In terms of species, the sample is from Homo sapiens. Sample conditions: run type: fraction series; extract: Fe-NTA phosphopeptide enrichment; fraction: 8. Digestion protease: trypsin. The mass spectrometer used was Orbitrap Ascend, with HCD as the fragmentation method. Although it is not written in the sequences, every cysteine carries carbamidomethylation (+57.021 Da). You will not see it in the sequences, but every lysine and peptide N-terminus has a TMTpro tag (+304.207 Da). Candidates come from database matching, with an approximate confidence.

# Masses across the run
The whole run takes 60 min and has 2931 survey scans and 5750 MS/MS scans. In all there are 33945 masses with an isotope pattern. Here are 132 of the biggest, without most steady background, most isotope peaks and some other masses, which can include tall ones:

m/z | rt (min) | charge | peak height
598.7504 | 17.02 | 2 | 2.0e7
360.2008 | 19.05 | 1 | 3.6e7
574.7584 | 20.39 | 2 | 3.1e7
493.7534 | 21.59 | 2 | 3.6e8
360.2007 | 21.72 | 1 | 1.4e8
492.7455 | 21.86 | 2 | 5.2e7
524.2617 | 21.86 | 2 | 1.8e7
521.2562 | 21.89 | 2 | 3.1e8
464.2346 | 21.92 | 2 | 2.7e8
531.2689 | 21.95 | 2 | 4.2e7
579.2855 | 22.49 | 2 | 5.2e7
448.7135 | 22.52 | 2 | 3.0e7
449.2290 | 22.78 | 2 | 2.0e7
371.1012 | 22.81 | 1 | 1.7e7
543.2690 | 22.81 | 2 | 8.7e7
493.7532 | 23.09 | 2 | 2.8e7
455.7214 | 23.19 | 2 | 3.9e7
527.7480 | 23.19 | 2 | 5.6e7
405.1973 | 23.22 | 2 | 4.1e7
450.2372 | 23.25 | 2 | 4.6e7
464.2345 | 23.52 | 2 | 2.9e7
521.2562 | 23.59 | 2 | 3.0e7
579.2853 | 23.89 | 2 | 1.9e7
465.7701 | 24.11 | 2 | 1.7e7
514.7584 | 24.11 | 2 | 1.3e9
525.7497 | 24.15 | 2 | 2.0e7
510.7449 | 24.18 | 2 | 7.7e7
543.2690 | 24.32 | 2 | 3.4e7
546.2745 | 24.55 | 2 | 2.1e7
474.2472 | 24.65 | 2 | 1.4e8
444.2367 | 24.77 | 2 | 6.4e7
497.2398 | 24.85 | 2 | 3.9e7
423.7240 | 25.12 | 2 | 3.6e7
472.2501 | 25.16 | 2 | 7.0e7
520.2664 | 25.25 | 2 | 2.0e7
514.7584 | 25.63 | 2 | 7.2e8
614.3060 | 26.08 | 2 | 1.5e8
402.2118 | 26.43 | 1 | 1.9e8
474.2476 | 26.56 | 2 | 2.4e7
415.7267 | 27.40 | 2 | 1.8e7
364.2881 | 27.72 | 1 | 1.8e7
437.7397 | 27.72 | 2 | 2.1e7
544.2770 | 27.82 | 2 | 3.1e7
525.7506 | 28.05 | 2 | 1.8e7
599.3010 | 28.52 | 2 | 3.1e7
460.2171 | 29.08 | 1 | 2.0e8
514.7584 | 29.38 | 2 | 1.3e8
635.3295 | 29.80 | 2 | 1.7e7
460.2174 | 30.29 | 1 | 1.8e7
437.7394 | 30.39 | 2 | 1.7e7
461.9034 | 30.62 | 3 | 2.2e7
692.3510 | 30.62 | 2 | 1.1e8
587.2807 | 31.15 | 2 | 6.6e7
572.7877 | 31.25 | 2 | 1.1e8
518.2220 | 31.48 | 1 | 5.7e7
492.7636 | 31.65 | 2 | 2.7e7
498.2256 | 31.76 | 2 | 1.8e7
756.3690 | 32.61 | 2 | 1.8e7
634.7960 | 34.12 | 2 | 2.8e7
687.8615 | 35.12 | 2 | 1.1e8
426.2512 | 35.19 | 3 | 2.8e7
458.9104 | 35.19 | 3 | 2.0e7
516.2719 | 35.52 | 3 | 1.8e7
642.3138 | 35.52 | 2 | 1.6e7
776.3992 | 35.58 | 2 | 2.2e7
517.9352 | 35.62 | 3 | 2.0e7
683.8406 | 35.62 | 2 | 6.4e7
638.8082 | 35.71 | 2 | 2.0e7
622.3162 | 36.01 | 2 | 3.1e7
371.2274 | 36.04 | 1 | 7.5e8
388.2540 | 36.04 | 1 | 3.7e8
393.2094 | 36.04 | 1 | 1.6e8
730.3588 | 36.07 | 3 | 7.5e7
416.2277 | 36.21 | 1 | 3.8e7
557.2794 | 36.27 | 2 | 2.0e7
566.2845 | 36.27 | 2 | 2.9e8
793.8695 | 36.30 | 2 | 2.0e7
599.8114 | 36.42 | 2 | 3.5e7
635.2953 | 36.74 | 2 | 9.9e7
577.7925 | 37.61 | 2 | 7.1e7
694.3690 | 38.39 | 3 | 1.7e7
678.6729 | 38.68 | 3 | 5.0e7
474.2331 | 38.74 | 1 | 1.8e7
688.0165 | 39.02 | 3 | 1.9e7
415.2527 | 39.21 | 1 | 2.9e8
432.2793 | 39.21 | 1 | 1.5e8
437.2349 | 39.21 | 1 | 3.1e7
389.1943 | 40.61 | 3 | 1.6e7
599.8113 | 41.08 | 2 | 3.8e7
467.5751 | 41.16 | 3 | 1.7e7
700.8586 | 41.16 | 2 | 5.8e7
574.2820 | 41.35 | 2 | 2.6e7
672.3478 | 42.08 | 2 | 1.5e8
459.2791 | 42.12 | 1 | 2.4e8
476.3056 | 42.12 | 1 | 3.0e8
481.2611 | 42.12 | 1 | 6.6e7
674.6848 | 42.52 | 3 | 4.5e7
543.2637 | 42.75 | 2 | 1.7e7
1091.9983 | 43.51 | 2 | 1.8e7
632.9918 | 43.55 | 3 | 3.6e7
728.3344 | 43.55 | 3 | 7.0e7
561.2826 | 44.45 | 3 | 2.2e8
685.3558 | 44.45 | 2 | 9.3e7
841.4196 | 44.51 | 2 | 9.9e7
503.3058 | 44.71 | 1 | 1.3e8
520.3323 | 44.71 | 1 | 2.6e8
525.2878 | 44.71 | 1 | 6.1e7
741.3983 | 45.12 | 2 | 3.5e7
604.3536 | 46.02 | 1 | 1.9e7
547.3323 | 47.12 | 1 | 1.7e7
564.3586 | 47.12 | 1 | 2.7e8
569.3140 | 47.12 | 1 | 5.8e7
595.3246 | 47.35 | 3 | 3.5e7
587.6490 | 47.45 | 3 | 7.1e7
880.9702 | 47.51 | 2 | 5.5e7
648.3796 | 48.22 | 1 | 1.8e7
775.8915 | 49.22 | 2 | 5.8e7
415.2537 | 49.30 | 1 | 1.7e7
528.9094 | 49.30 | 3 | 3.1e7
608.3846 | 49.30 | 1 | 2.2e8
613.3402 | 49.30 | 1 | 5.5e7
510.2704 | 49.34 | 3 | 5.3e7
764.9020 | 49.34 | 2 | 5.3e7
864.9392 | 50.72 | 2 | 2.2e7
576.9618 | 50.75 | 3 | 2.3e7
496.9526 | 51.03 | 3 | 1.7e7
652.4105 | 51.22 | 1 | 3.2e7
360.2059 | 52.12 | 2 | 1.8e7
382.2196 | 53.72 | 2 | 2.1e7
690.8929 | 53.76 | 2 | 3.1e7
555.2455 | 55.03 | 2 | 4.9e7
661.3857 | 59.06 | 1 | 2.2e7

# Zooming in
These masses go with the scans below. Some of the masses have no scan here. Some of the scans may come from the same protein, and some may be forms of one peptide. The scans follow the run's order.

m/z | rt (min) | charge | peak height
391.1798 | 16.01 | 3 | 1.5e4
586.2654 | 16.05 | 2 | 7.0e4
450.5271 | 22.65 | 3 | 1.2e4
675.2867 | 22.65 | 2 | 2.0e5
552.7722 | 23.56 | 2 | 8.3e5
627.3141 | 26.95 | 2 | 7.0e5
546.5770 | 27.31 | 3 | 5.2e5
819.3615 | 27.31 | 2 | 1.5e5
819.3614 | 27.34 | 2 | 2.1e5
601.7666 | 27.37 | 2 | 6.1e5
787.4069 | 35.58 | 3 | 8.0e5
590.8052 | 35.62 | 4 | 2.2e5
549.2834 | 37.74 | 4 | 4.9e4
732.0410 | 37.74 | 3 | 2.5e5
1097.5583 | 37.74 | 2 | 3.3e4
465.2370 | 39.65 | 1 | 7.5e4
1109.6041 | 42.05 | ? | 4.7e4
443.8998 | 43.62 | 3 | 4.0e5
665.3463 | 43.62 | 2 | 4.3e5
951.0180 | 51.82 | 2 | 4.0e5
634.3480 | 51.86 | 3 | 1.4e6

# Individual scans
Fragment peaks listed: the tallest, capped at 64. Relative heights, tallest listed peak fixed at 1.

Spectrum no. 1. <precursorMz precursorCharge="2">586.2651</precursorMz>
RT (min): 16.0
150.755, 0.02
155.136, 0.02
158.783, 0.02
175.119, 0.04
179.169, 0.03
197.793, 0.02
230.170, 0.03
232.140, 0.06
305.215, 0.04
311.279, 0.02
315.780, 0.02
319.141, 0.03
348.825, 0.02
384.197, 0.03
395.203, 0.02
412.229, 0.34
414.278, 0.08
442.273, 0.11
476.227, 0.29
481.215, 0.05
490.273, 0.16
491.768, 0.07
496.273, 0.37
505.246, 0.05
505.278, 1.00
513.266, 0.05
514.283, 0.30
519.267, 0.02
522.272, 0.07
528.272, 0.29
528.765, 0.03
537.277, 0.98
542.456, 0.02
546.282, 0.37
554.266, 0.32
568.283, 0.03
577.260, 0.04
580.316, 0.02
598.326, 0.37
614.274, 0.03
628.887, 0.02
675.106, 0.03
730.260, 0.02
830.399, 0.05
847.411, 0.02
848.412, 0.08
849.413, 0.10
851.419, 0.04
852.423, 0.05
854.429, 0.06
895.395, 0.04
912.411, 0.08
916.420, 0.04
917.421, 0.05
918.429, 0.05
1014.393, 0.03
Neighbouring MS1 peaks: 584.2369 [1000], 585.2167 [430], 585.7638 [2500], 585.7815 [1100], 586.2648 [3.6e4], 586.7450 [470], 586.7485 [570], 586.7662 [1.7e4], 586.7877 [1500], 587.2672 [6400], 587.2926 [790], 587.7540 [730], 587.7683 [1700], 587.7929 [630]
Assigned peaks: {"y1 +R": 175.119, "y2 +G": 232.140, "y4 +PM(+15.99)": 476.227, "y6 +SS(+79.97)": 730.260, "b1 +H": 442.273, "y4-CH4SO": 412.229, "b3-H3PO4": 598.326, "a1": 414.278, "parent-H3PO4++": 537.277, "parent-CH4SO++": 554.266, "parent-H2O++": 577.260, "whole tag": 305.215}
Sequence: HSS(+79.97)PM(+15.99)GR (fairly confident) or HS(+79.97)SPM(+15.99)GR (doubtful)
Localization is not certain.

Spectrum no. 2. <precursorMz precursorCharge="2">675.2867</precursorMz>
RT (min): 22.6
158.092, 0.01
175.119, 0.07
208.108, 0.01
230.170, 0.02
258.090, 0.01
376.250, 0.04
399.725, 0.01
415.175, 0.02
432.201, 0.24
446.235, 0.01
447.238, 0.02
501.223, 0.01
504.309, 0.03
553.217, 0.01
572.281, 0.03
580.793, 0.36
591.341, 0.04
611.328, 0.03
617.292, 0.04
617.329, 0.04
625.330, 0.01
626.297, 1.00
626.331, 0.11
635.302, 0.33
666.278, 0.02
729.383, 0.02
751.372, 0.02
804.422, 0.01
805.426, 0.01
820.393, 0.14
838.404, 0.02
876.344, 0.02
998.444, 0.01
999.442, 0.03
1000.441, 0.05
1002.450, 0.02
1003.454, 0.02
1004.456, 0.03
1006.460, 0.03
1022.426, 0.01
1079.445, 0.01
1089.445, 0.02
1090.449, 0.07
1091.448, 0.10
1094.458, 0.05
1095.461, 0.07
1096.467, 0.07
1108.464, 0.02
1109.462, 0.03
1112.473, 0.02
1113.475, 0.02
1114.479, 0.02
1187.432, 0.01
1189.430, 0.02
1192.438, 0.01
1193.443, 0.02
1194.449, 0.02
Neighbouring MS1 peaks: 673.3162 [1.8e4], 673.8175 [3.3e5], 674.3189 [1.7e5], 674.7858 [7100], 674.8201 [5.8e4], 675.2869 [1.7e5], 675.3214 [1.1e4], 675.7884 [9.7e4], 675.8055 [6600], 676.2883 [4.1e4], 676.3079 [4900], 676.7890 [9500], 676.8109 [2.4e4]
Assigned peaks: {"y1 +R": 175.119, "y3 +PC": 432.201, "b1 +A": 376.250, "b2 +Q": 504.309, "b3 +S": 591.341, "b4 +C": 751.372, "y1-NH3": 158.092, "y3-NH3": 415.175, "y4-H3PO4": 501.223, "y7-H3PO4": 876.344, "b5-H3PO4": 820.393, "parent-H3PO4++": 626.297, "parent-H2O++": 666.278, "internal PC": 258.090}
Sequence: AQSCS(+79.97)PCR (confident)

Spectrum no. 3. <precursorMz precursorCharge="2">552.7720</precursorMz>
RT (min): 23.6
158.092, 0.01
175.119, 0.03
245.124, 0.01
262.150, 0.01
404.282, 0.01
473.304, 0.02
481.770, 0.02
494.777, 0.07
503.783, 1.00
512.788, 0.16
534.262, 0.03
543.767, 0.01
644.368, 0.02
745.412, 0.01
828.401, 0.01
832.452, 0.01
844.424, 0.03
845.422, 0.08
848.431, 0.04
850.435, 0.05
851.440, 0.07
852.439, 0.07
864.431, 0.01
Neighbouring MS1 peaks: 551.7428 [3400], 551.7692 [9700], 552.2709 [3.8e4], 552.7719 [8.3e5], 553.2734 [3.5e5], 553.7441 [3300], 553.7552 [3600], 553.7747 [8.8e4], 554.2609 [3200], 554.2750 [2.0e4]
Assigned peaks: {"y1 +R": 175.119, "y2 +S": 262.150, "y5 +GNT": 534.262, "b1 +V": 404.282, "y1-NH3": 158.092, "y2-NH3": 245.124, "b2-H3PO4": 473.304, "b4-H3PO4": 644.368, "b5-H3PO4": 745.412, "b6-H3PO4": 832.452, "parent-H3PO4++": 503.783, "parent-H2O++": 543.767}
Sequence: VS(+79.97)GNTSR (confident)

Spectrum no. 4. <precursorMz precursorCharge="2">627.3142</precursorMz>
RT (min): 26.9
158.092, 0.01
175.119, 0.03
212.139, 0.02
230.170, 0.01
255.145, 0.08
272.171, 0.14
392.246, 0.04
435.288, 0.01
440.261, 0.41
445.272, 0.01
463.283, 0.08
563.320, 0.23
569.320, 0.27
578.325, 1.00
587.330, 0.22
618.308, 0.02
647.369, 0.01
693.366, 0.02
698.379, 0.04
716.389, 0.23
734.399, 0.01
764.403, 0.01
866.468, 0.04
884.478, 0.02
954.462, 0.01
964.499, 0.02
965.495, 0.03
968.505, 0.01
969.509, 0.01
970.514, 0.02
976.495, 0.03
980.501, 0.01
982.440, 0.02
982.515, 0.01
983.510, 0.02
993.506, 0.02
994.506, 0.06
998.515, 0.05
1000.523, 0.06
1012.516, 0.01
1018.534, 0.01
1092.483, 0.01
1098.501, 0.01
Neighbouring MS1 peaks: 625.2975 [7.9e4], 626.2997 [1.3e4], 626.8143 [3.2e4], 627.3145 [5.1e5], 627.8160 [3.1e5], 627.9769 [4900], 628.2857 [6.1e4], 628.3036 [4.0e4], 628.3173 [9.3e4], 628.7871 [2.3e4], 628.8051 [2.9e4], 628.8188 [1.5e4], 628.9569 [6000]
Assigned peaks: {"y1 +R": 175.119, "y2 +P": 272.171, "y4 +PA": 440.261, "b1 +S": 392.246, "b2 +A": 463.283, "b4 +PS": 647.369, "y1-NH3": 158.092, "y2-NH3": 255.145, "y7-H3PO4": 693.366, "y8-H3PO4": 764.403, "b2-H2O": 445.272, "b5-H3PO4": 716.389, "b7-H3PO4": 884.478, "a2": 435.288, "parent-H3PO4++": 578.325, "parent-H2O++": 618.308}
Sequence: SAPSS(+79.97)PAPR (fairly confident) or SAPS(+79.97)SPAPR (doubtful)
Localization is not certain.

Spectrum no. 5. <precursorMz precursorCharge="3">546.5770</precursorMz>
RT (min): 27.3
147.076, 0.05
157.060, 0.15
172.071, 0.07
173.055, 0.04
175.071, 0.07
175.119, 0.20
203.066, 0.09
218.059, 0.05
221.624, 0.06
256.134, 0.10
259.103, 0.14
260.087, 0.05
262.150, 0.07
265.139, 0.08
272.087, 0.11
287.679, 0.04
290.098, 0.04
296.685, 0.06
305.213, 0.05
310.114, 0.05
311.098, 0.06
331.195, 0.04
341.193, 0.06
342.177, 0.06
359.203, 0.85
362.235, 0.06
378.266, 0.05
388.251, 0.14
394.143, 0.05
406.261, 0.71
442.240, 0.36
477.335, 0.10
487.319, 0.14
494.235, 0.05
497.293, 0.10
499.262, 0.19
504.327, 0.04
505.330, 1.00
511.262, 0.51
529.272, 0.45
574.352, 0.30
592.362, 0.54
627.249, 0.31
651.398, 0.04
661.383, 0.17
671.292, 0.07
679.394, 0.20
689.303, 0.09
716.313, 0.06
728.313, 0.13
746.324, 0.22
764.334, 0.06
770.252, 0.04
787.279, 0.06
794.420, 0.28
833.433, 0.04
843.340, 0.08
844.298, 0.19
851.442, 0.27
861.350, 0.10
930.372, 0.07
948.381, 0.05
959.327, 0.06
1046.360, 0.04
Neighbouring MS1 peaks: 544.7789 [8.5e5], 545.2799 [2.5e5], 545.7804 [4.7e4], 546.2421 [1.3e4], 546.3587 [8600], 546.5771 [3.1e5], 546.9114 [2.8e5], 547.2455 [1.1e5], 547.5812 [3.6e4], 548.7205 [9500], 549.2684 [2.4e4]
Assigned peaks: {"y1 +R": 175.119, "y2 +S": 262.150, "y3 +P": 359.203, "y5 +ST(+79.97)": 627.249, "y6 +C": 787.279, "y6++": 394.143, "y7 +G": 844.298, "y8 +D": 959.327, "y9 +S": 1046.360, "b1 +T": 406.261, "b2 +V": 505.330, "b3 +S": 592.362, "b4 +S": 679.394, "b5 +D": 794.420, "b6 +G": 851.442, "y3-H2O": 341.193, "y3-NH3": 342.177, "y4-H3PO4": 442.240, "y4-H3PO4++": 221.624, "y5-H3PO4": 529.272, "y5-H3PO4++": 265.139, "y6-H3PO4": 689.303, "y6-NH3": 770.252, "y7-H3PO4": 746.324, "y8-H3PO4": 861.350, "y9-H3PO4": 948.381, "b2-H2O": 487.319, "b3-H2O": 574.352, "b4-H2O": 661.383, "b6-H2O": 833.433, "a1": 378.266, "a2": 477.335, "a4": 651.398, "internal SS-CO": 147.076, "internal SS-H2O": 157.060, "internal DG": 173.055, "internal SS": 175.071, "internal SD": 203.066, "internal GC": 218.059, "internal SDG": 260.087, "internal SSD-H2O": 272.087, "internal SSD": 290.098, "whole tag": 305.213}
Sequence: TVSSDGCST(+79.97)PSR (confident)

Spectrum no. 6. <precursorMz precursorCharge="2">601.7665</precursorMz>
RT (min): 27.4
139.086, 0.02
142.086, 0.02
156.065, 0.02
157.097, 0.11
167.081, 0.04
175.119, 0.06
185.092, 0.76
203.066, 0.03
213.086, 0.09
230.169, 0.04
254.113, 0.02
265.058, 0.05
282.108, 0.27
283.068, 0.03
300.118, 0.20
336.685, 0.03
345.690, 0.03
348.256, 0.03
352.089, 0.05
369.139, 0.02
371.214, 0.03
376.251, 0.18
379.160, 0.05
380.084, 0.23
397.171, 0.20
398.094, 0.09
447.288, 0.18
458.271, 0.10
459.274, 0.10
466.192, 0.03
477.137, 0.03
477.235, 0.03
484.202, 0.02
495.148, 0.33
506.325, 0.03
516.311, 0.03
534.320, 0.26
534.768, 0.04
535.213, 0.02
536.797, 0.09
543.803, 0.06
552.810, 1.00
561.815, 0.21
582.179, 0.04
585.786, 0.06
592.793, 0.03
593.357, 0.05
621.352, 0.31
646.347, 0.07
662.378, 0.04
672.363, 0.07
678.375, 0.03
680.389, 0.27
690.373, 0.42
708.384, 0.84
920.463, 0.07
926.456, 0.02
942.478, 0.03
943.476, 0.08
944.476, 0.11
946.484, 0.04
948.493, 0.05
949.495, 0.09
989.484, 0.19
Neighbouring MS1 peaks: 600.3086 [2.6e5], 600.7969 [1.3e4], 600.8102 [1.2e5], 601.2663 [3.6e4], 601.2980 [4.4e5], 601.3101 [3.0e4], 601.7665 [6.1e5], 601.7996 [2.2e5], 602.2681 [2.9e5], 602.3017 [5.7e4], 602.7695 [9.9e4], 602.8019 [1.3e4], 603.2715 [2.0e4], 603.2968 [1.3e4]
Assigned peaks: {"y2 +S(+79.97)P": 283.068, "y3 +D": 398.094, "y4 +P": 495.148, "y5 +S": 582.179, "b1 +A": 376.251, "b2 +A": 447.288, "b3 +S": 534.320, "b4 +S": 621.352, "b5 +S": 708.384, "b7 +PD": 920.463, "y2-H3PO4": 185.092, "y2-H2O": 265.058, "y3-H3PO4": 300.118, "y3-H2O": 380.084, "y4-H3PO4": 397.171, "y4-H2O": 477.137, "y5-H3PO4": 484.202, "b3-H2O": 516.311, "b5-H2O": 690.373, "b8-H3PO4": 989.484, "a1": 348.256, "a3": 506.325, "a4": 593.357, "a5": 680.389, "internal PD": 213.086}
Sequence: AASSSPDS(+79.97)P (confident)

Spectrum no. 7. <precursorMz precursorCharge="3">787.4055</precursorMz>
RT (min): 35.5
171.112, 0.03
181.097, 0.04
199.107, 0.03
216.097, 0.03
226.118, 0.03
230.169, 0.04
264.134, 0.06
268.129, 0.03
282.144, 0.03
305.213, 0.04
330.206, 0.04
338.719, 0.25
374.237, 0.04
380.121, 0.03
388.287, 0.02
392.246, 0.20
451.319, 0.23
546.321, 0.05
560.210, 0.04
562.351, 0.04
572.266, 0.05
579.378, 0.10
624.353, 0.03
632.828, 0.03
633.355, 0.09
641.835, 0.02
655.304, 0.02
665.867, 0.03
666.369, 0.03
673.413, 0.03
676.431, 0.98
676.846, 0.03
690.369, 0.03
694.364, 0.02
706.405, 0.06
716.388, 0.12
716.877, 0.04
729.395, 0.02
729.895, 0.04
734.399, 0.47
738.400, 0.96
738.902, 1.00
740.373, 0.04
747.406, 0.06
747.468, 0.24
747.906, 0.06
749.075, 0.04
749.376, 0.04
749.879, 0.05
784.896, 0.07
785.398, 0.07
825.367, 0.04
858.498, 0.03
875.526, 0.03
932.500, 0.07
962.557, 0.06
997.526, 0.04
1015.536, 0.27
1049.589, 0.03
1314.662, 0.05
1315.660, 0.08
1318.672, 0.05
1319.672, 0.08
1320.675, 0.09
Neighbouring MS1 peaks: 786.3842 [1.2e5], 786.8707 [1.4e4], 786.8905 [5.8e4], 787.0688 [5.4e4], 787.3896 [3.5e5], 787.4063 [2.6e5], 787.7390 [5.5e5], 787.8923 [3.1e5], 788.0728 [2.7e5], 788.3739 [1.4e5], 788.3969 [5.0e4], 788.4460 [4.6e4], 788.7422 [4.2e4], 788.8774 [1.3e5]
Assigned peaks: {"y1 +K": 451.319, "y2 +Q": 579.378, "y3 +P": 676.431, "y3++": 338.719, "y4 +A": 747.468, "y4++": 374.237, "y5 +Q": 875.526, "y6 +S": 962.557, "y7 +S": 1049.589, "y9++ +PT": 624.353, "b1 +S": 392.246, "b3 +PG": 546.321, "b4 +S": 633.355, "b5 +T": 734.399, "b7 +PT": 932.500, "y2-NH3": 562.351, "y3-NH3++": 330.206, "y5-NH3": 858.498, "y10-H3PO4++": 665.867, "b5-H2O": 716.388, "b8-H3PO4": 1015.536, "a5": 706.405, "internal TP-CO": 171.112, "internal TP-H2O": 181.097, "internal TP": 199.107, "internal SQ": 216.097, "internal PQ": 226.118, "internal PTT(+79.97)": 380.121, "internal PTSSQA": 572.266, "whole tag": 305.213, "y10-H3PO4++ isotope": 666.369}
Sequence: SPGSTPTT(+79.97)PTSSQAPQK (confident)

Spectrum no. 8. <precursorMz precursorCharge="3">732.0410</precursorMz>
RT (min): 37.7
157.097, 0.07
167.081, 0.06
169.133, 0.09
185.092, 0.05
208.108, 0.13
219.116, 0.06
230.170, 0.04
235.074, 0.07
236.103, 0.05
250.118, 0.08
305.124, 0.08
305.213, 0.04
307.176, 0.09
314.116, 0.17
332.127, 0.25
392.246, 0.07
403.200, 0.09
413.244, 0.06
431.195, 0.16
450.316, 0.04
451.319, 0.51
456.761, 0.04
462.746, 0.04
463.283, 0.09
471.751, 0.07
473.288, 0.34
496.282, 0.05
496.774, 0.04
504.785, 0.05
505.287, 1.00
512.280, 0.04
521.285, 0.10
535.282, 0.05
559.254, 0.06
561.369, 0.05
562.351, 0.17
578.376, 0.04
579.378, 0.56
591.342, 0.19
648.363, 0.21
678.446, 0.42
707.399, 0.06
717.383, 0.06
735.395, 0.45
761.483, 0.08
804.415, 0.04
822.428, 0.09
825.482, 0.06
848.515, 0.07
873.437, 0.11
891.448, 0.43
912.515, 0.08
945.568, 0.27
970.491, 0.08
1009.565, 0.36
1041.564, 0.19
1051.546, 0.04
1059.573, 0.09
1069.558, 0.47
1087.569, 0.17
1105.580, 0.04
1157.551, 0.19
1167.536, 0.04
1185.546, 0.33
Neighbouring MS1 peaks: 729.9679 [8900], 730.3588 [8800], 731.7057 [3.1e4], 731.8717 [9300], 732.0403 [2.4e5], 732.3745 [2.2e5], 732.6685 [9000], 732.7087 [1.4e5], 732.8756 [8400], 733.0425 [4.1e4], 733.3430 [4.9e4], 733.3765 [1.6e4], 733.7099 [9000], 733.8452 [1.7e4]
Assigned peaks: {"y1 +K": 451.319, "y2 +Q": 579.378, "y3 +V": 678.446, "y4 +M(+15.99)": 825.482, "y4++": 413.244, "y5 +S": 912.515, "y5++": 456.761, "y6 +P": 1009.565, "y6++": 505.287, "b1 +S": 392.246, "b2 +A": 463.283, "b3 +Q": 591.342, "b4 +G": 648.363, "b5 +S": 735.395, "b6 +S": 822.428, "b9 +S(+79.97)PV": 1185.546, "y2-H2O": 561.369, "y2-NH3": 562.351, "y4-CH4SO": 761.483, "y5-CH4SO": 848.515, "y6-CH4SO": 945.568, "y6-CH4SO++": 473.288, "y6-H2O++": 496.282, "y6-NH3++": 496.774, "b5-H2O": 717.383, "b6-H2O": 804.415, "b7-H3PO4": 891.448, "b9-H3PO4": 1087.569, "b9-H2O": 1167.536, "a5": 707.399, "a9": 1157.551, "internal PS-CO": 157.097, "internal PS-H2O": 167.081, "internal PS": 185.092, "internal SM(+15.99)": 235.074, "internal PSM(+15.99)-H2O": 314.116, "internal PSM(+15.99)": 332.127, "internal VPSM(+15.99)": 431.195, "internal PSM(+15.99)VQ": 559.254, "whole tag": 305.213}
Sequence: SAQGSSS(+79.97)PVPSM(+15.99)VQK (confident)

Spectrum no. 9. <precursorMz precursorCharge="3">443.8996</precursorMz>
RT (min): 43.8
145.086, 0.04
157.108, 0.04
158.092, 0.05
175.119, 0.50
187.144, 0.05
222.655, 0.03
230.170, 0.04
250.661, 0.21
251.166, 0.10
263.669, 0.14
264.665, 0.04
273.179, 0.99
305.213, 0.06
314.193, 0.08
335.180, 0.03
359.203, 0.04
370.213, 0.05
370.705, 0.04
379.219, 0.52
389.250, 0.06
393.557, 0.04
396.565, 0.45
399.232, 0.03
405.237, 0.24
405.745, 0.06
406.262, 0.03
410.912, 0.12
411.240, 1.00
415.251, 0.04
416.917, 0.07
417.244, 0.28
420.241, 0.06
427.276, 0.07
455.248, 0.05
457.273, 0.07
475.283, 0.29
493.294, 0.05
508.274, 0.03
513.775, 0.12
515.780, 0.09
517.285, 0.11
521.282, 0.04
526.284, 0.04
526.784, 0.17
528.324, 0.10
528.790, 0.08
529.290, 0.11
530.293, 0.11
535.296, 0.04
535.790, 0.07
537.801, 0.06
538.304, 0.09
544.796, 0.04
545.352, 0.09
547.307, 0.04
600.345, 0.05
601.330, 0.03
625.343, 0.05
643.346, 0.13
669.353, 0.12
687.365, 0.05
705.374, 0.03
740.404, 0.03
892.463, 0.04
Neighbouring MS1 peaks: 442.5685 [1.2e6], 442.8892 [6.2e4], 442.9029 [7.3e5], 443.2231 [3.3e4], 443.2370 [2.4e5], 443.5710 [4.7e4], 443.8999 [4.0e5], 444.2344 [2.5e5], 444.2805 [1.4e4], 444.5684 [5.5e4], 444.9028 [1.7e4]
Assigned peaks: {"y1 +R": 175.119, "y3++ +LR": 222.655, "y4 +T": 545.352, "y4++": 273.179, "y6++ +PD": 379.219, "b1 +T": 406.262, "y1-H2O": 157.108, "y1-NH3": 158.092, "y2-NH3": 314.193, "y3-NH3": 427.276, "y4-NH3": 528.324, "y4-NH3++": 264.665, "y5-NH3": 643.346, "y6-NH3": 740.404, "y6-H2O++": 370.213, "y6-NH3++": 370.705, "b2-H3PO4": 475.283, "b4-H3PO4": 687.365, "parent-H3PO4+++": 411.240, "whole tag": 305.213}
Sequence: TS(+79.97)PDTLRR (confident)

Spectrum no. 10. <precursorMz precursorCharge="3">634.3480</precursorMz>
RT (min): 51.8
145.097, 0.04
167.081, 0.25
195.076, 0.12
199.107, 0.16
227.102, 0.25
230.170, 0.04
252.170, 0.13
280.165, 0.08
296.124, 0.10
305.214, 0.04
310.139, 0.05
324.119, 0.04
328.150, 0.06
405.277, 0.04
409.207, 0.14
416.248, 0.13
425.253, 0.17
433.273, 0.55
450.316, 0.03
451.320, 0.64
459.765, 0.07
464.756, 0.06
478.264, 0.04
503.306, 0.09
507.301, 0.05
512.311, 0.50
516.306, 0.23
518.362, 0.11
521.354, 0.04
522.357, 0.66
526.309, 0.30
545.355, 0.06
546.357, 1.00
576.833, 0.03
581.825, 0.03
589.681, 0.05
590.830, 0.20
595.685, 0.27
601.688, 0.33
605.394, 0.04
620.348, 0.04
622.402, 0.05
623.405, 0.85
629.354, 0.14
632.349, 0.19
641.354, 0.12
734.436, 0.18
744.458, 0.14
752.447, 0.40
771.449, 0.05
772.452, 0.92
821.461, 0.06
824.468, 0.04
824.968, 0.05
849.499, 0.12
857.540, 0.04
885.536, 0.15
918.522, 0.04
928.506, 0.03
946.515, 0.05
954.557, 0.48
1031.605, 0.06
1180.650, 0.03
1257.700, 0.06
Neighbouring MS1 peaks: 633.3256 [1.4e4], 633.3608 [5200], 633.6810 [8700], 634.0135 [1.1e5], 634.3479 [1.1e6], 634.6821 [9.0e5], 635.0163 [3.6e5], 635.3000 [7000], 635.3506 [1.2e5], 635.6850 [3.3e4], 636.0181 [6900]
Assigned peaks: {"y1 +K": 451.320, "y2 +A": 522.357, "y3 +T": 623.405, "y4 +E": 752.447, "y5 +P": 849.499, "y5++": 425.253, "b1 +Q": 433.273, "b2 +L": 546.357, "b4 +PE": 772.452, "b5 +L": 885.536, "y3-H2O": 605.394, "y4-H2O": 734.436, "y5-H2O++": 416.248, "y6-H3PO4": 918.522, "y6-H3PO4++": 459.765, "y7-H3PO4": 1031.605, "y7-H3PO4++": 516.306, "y9-H3PO4": 1257.700, "y9-H3PO4++": 629.354, "b6-H3PO4": 954.557, "b8-H3PO4": 1180.650, "a1": 405.277, "a2": 518.362, "a4": 744.458, "a5": 857.540, "parent-H3PO4+++": 601.688, "internal PE-CO": 199.107, "internal PE": 227.102, "internal PET-H2O": 310.139, "internal PET": 328.150, "whole tag": 305.214}
Sequence: QLPELS(+79.97)PETAK (confident)

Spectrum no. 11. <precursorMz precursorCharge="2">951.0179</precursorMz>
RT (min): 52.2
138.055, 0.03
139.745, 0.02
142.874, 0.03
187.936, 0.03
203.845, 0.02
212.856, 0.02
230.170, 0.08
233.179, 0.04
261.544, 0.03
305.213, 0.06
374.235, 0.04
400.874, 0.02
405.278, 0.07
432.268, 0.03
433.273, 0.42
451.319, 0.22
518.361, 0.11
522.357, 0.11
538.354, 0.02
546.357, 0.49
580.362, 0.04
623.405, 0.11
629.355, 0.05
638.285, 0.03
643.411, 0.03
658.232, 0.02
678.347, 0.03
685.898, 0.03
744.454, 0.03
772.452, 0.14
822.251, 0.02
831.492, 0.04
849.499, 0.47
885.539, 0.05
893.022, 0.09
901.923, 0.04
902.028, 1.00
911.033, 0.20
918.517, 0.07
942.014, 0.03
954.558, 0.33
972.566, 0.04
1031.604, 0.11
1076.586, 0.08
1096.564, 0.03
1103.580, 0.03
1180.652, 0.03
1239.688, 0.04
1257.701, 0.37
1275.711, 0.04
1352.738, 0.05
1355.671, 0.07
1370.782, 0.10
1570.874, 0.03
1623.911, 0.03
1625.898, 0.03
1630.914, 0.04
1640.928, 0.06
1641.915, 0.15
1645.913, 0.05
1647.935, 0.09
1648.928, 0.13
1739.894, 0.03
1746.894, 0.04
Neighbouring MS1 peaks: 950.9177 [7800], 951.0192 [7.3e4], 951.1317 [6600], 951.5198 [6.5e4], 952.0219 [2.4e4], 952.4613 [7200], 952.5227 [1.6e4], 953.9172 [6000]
The same neutral mass as scan 10, at another charge and at about the same time. Shared peaks include that scan's b1, b2, b4, b5, y1, y2, y3 and y5.
Assigned peaks: {"y1 +K": 451.319, "y2 +A": 522.357, "y3 +T": 623.405, "y5 +PE": 849.499, "y9": 1355.671, "y9++": 678.347, "b1 +Q": 433.273, "b2 +L": 546.357, "b3 +P": 643.411, "b4 +E": 772.452, "b5 +L": 885.539, "y5-H2O": 831.492, "y6-H3PO4": 918.517, "y7-H3PO4": 1031.604, "y9-H3PO4": 1257.701, "y9-H3PO4++": 629.355, "y10-H3PO4": 1370.782, "y10-H3PO4++": 685.898, "b6-H3PO4": 954.558, "b8-H3PO4": 1180.652, "b10-H3PO4": 1352.738, "a1": 405.278, "a2": 518.361, "a4": 744.454, "parent-H3PO4++": 902.028, "parent-H2O++": 942.014, "whole tag": 305.213}
Sequence: QLPELS(+79.97)PETAK (confident)

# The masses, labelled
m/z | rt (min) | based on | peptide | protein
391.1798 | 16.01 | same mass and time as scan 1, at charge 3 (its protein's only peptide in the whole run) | HSS(+79.97)PM(+15.99)GR (site uncertain) | CLIP2 (rests on one peptide)
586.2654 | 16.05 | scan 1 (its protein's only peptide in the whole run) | HSS(+79.97)PM(+15.99)GR (site uncertain) | CLIP2 (rests on one peptide)
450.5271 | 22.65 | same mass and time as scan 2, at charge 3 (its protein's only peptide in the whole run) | AQSCS(+79.97)PCR | APC2 (rests on one peptide)
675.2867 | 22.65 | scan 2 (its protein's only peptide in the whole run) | AQSCS(+79.97)PCR | APC2 (rests on one peptide)
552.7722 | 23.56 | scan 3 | VS(+79.97)GNTSR | HNRNPC
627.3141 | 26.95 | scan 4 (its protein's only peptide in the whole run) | SAPSS(+79.97)PAPR (site uncertain) | DENND4B (rests on one peptide)
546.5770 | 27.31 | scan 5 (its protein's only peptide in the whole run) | TVSSDGCST(+79.97)PSR | TP53BP1 (rests on one peptide)
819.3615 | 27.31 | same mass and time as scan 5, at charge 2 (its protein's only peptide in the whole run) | TVSSDGCST(+79.97)PSR | TP53BP1 (rests on one peptide)
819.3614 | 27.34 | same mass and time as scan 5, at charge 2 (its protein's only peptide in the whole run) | TVSSDGCST(+79.97)PSR | TP53BP1 (rests on one peptide)
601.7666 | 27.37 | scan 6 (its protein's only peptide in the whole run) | AASSSPDS(+79.97)P | FAM133B (rests on one peptide)
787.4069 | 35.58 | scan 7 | SPGSTPTT(+79.97)PTSSQAPQK | NUP214
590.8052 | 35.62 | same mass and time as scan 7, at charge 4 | SPGSTPTT(+79.97)PTSSQAPQK | NUP214
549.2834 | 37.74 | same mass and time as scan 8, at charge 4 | SAQGSSS(+79.97)PVPSM(+15.99)VQK | NUP214
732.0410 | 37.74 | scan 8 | SAQGSSS(+79.97)PVPSM(+15.99)VQK | NUP214
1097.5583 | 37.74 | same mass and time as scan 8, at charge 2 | SAQGSSS(+79.97)PVPSM(+15.99)VQK | NUP214
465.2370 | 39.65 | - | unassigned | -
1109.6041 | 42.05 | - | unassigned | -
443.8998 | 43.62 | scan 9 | TS(+79.97)PDTLRR | SRSF2
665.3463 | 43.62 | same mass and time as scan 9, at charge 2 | TS(+79.97)PDTLRR | SRSF2
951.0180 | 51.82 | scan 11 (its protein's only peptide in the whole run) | QLPELS(+79.97)PETAK | SORBS2 (rests on one peptide)
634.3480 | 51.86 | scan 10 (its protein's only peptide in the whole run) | QLPELS(+79.97)PETAK | SORBS2 (rests on one peptide)

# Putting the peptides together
- Scans 7 and 8: 2 peptides of Nuclear pore complex protein Nup214 (NUP214, P35658). These scans cover residues 430-446 and 651-665 of its 2090 residues.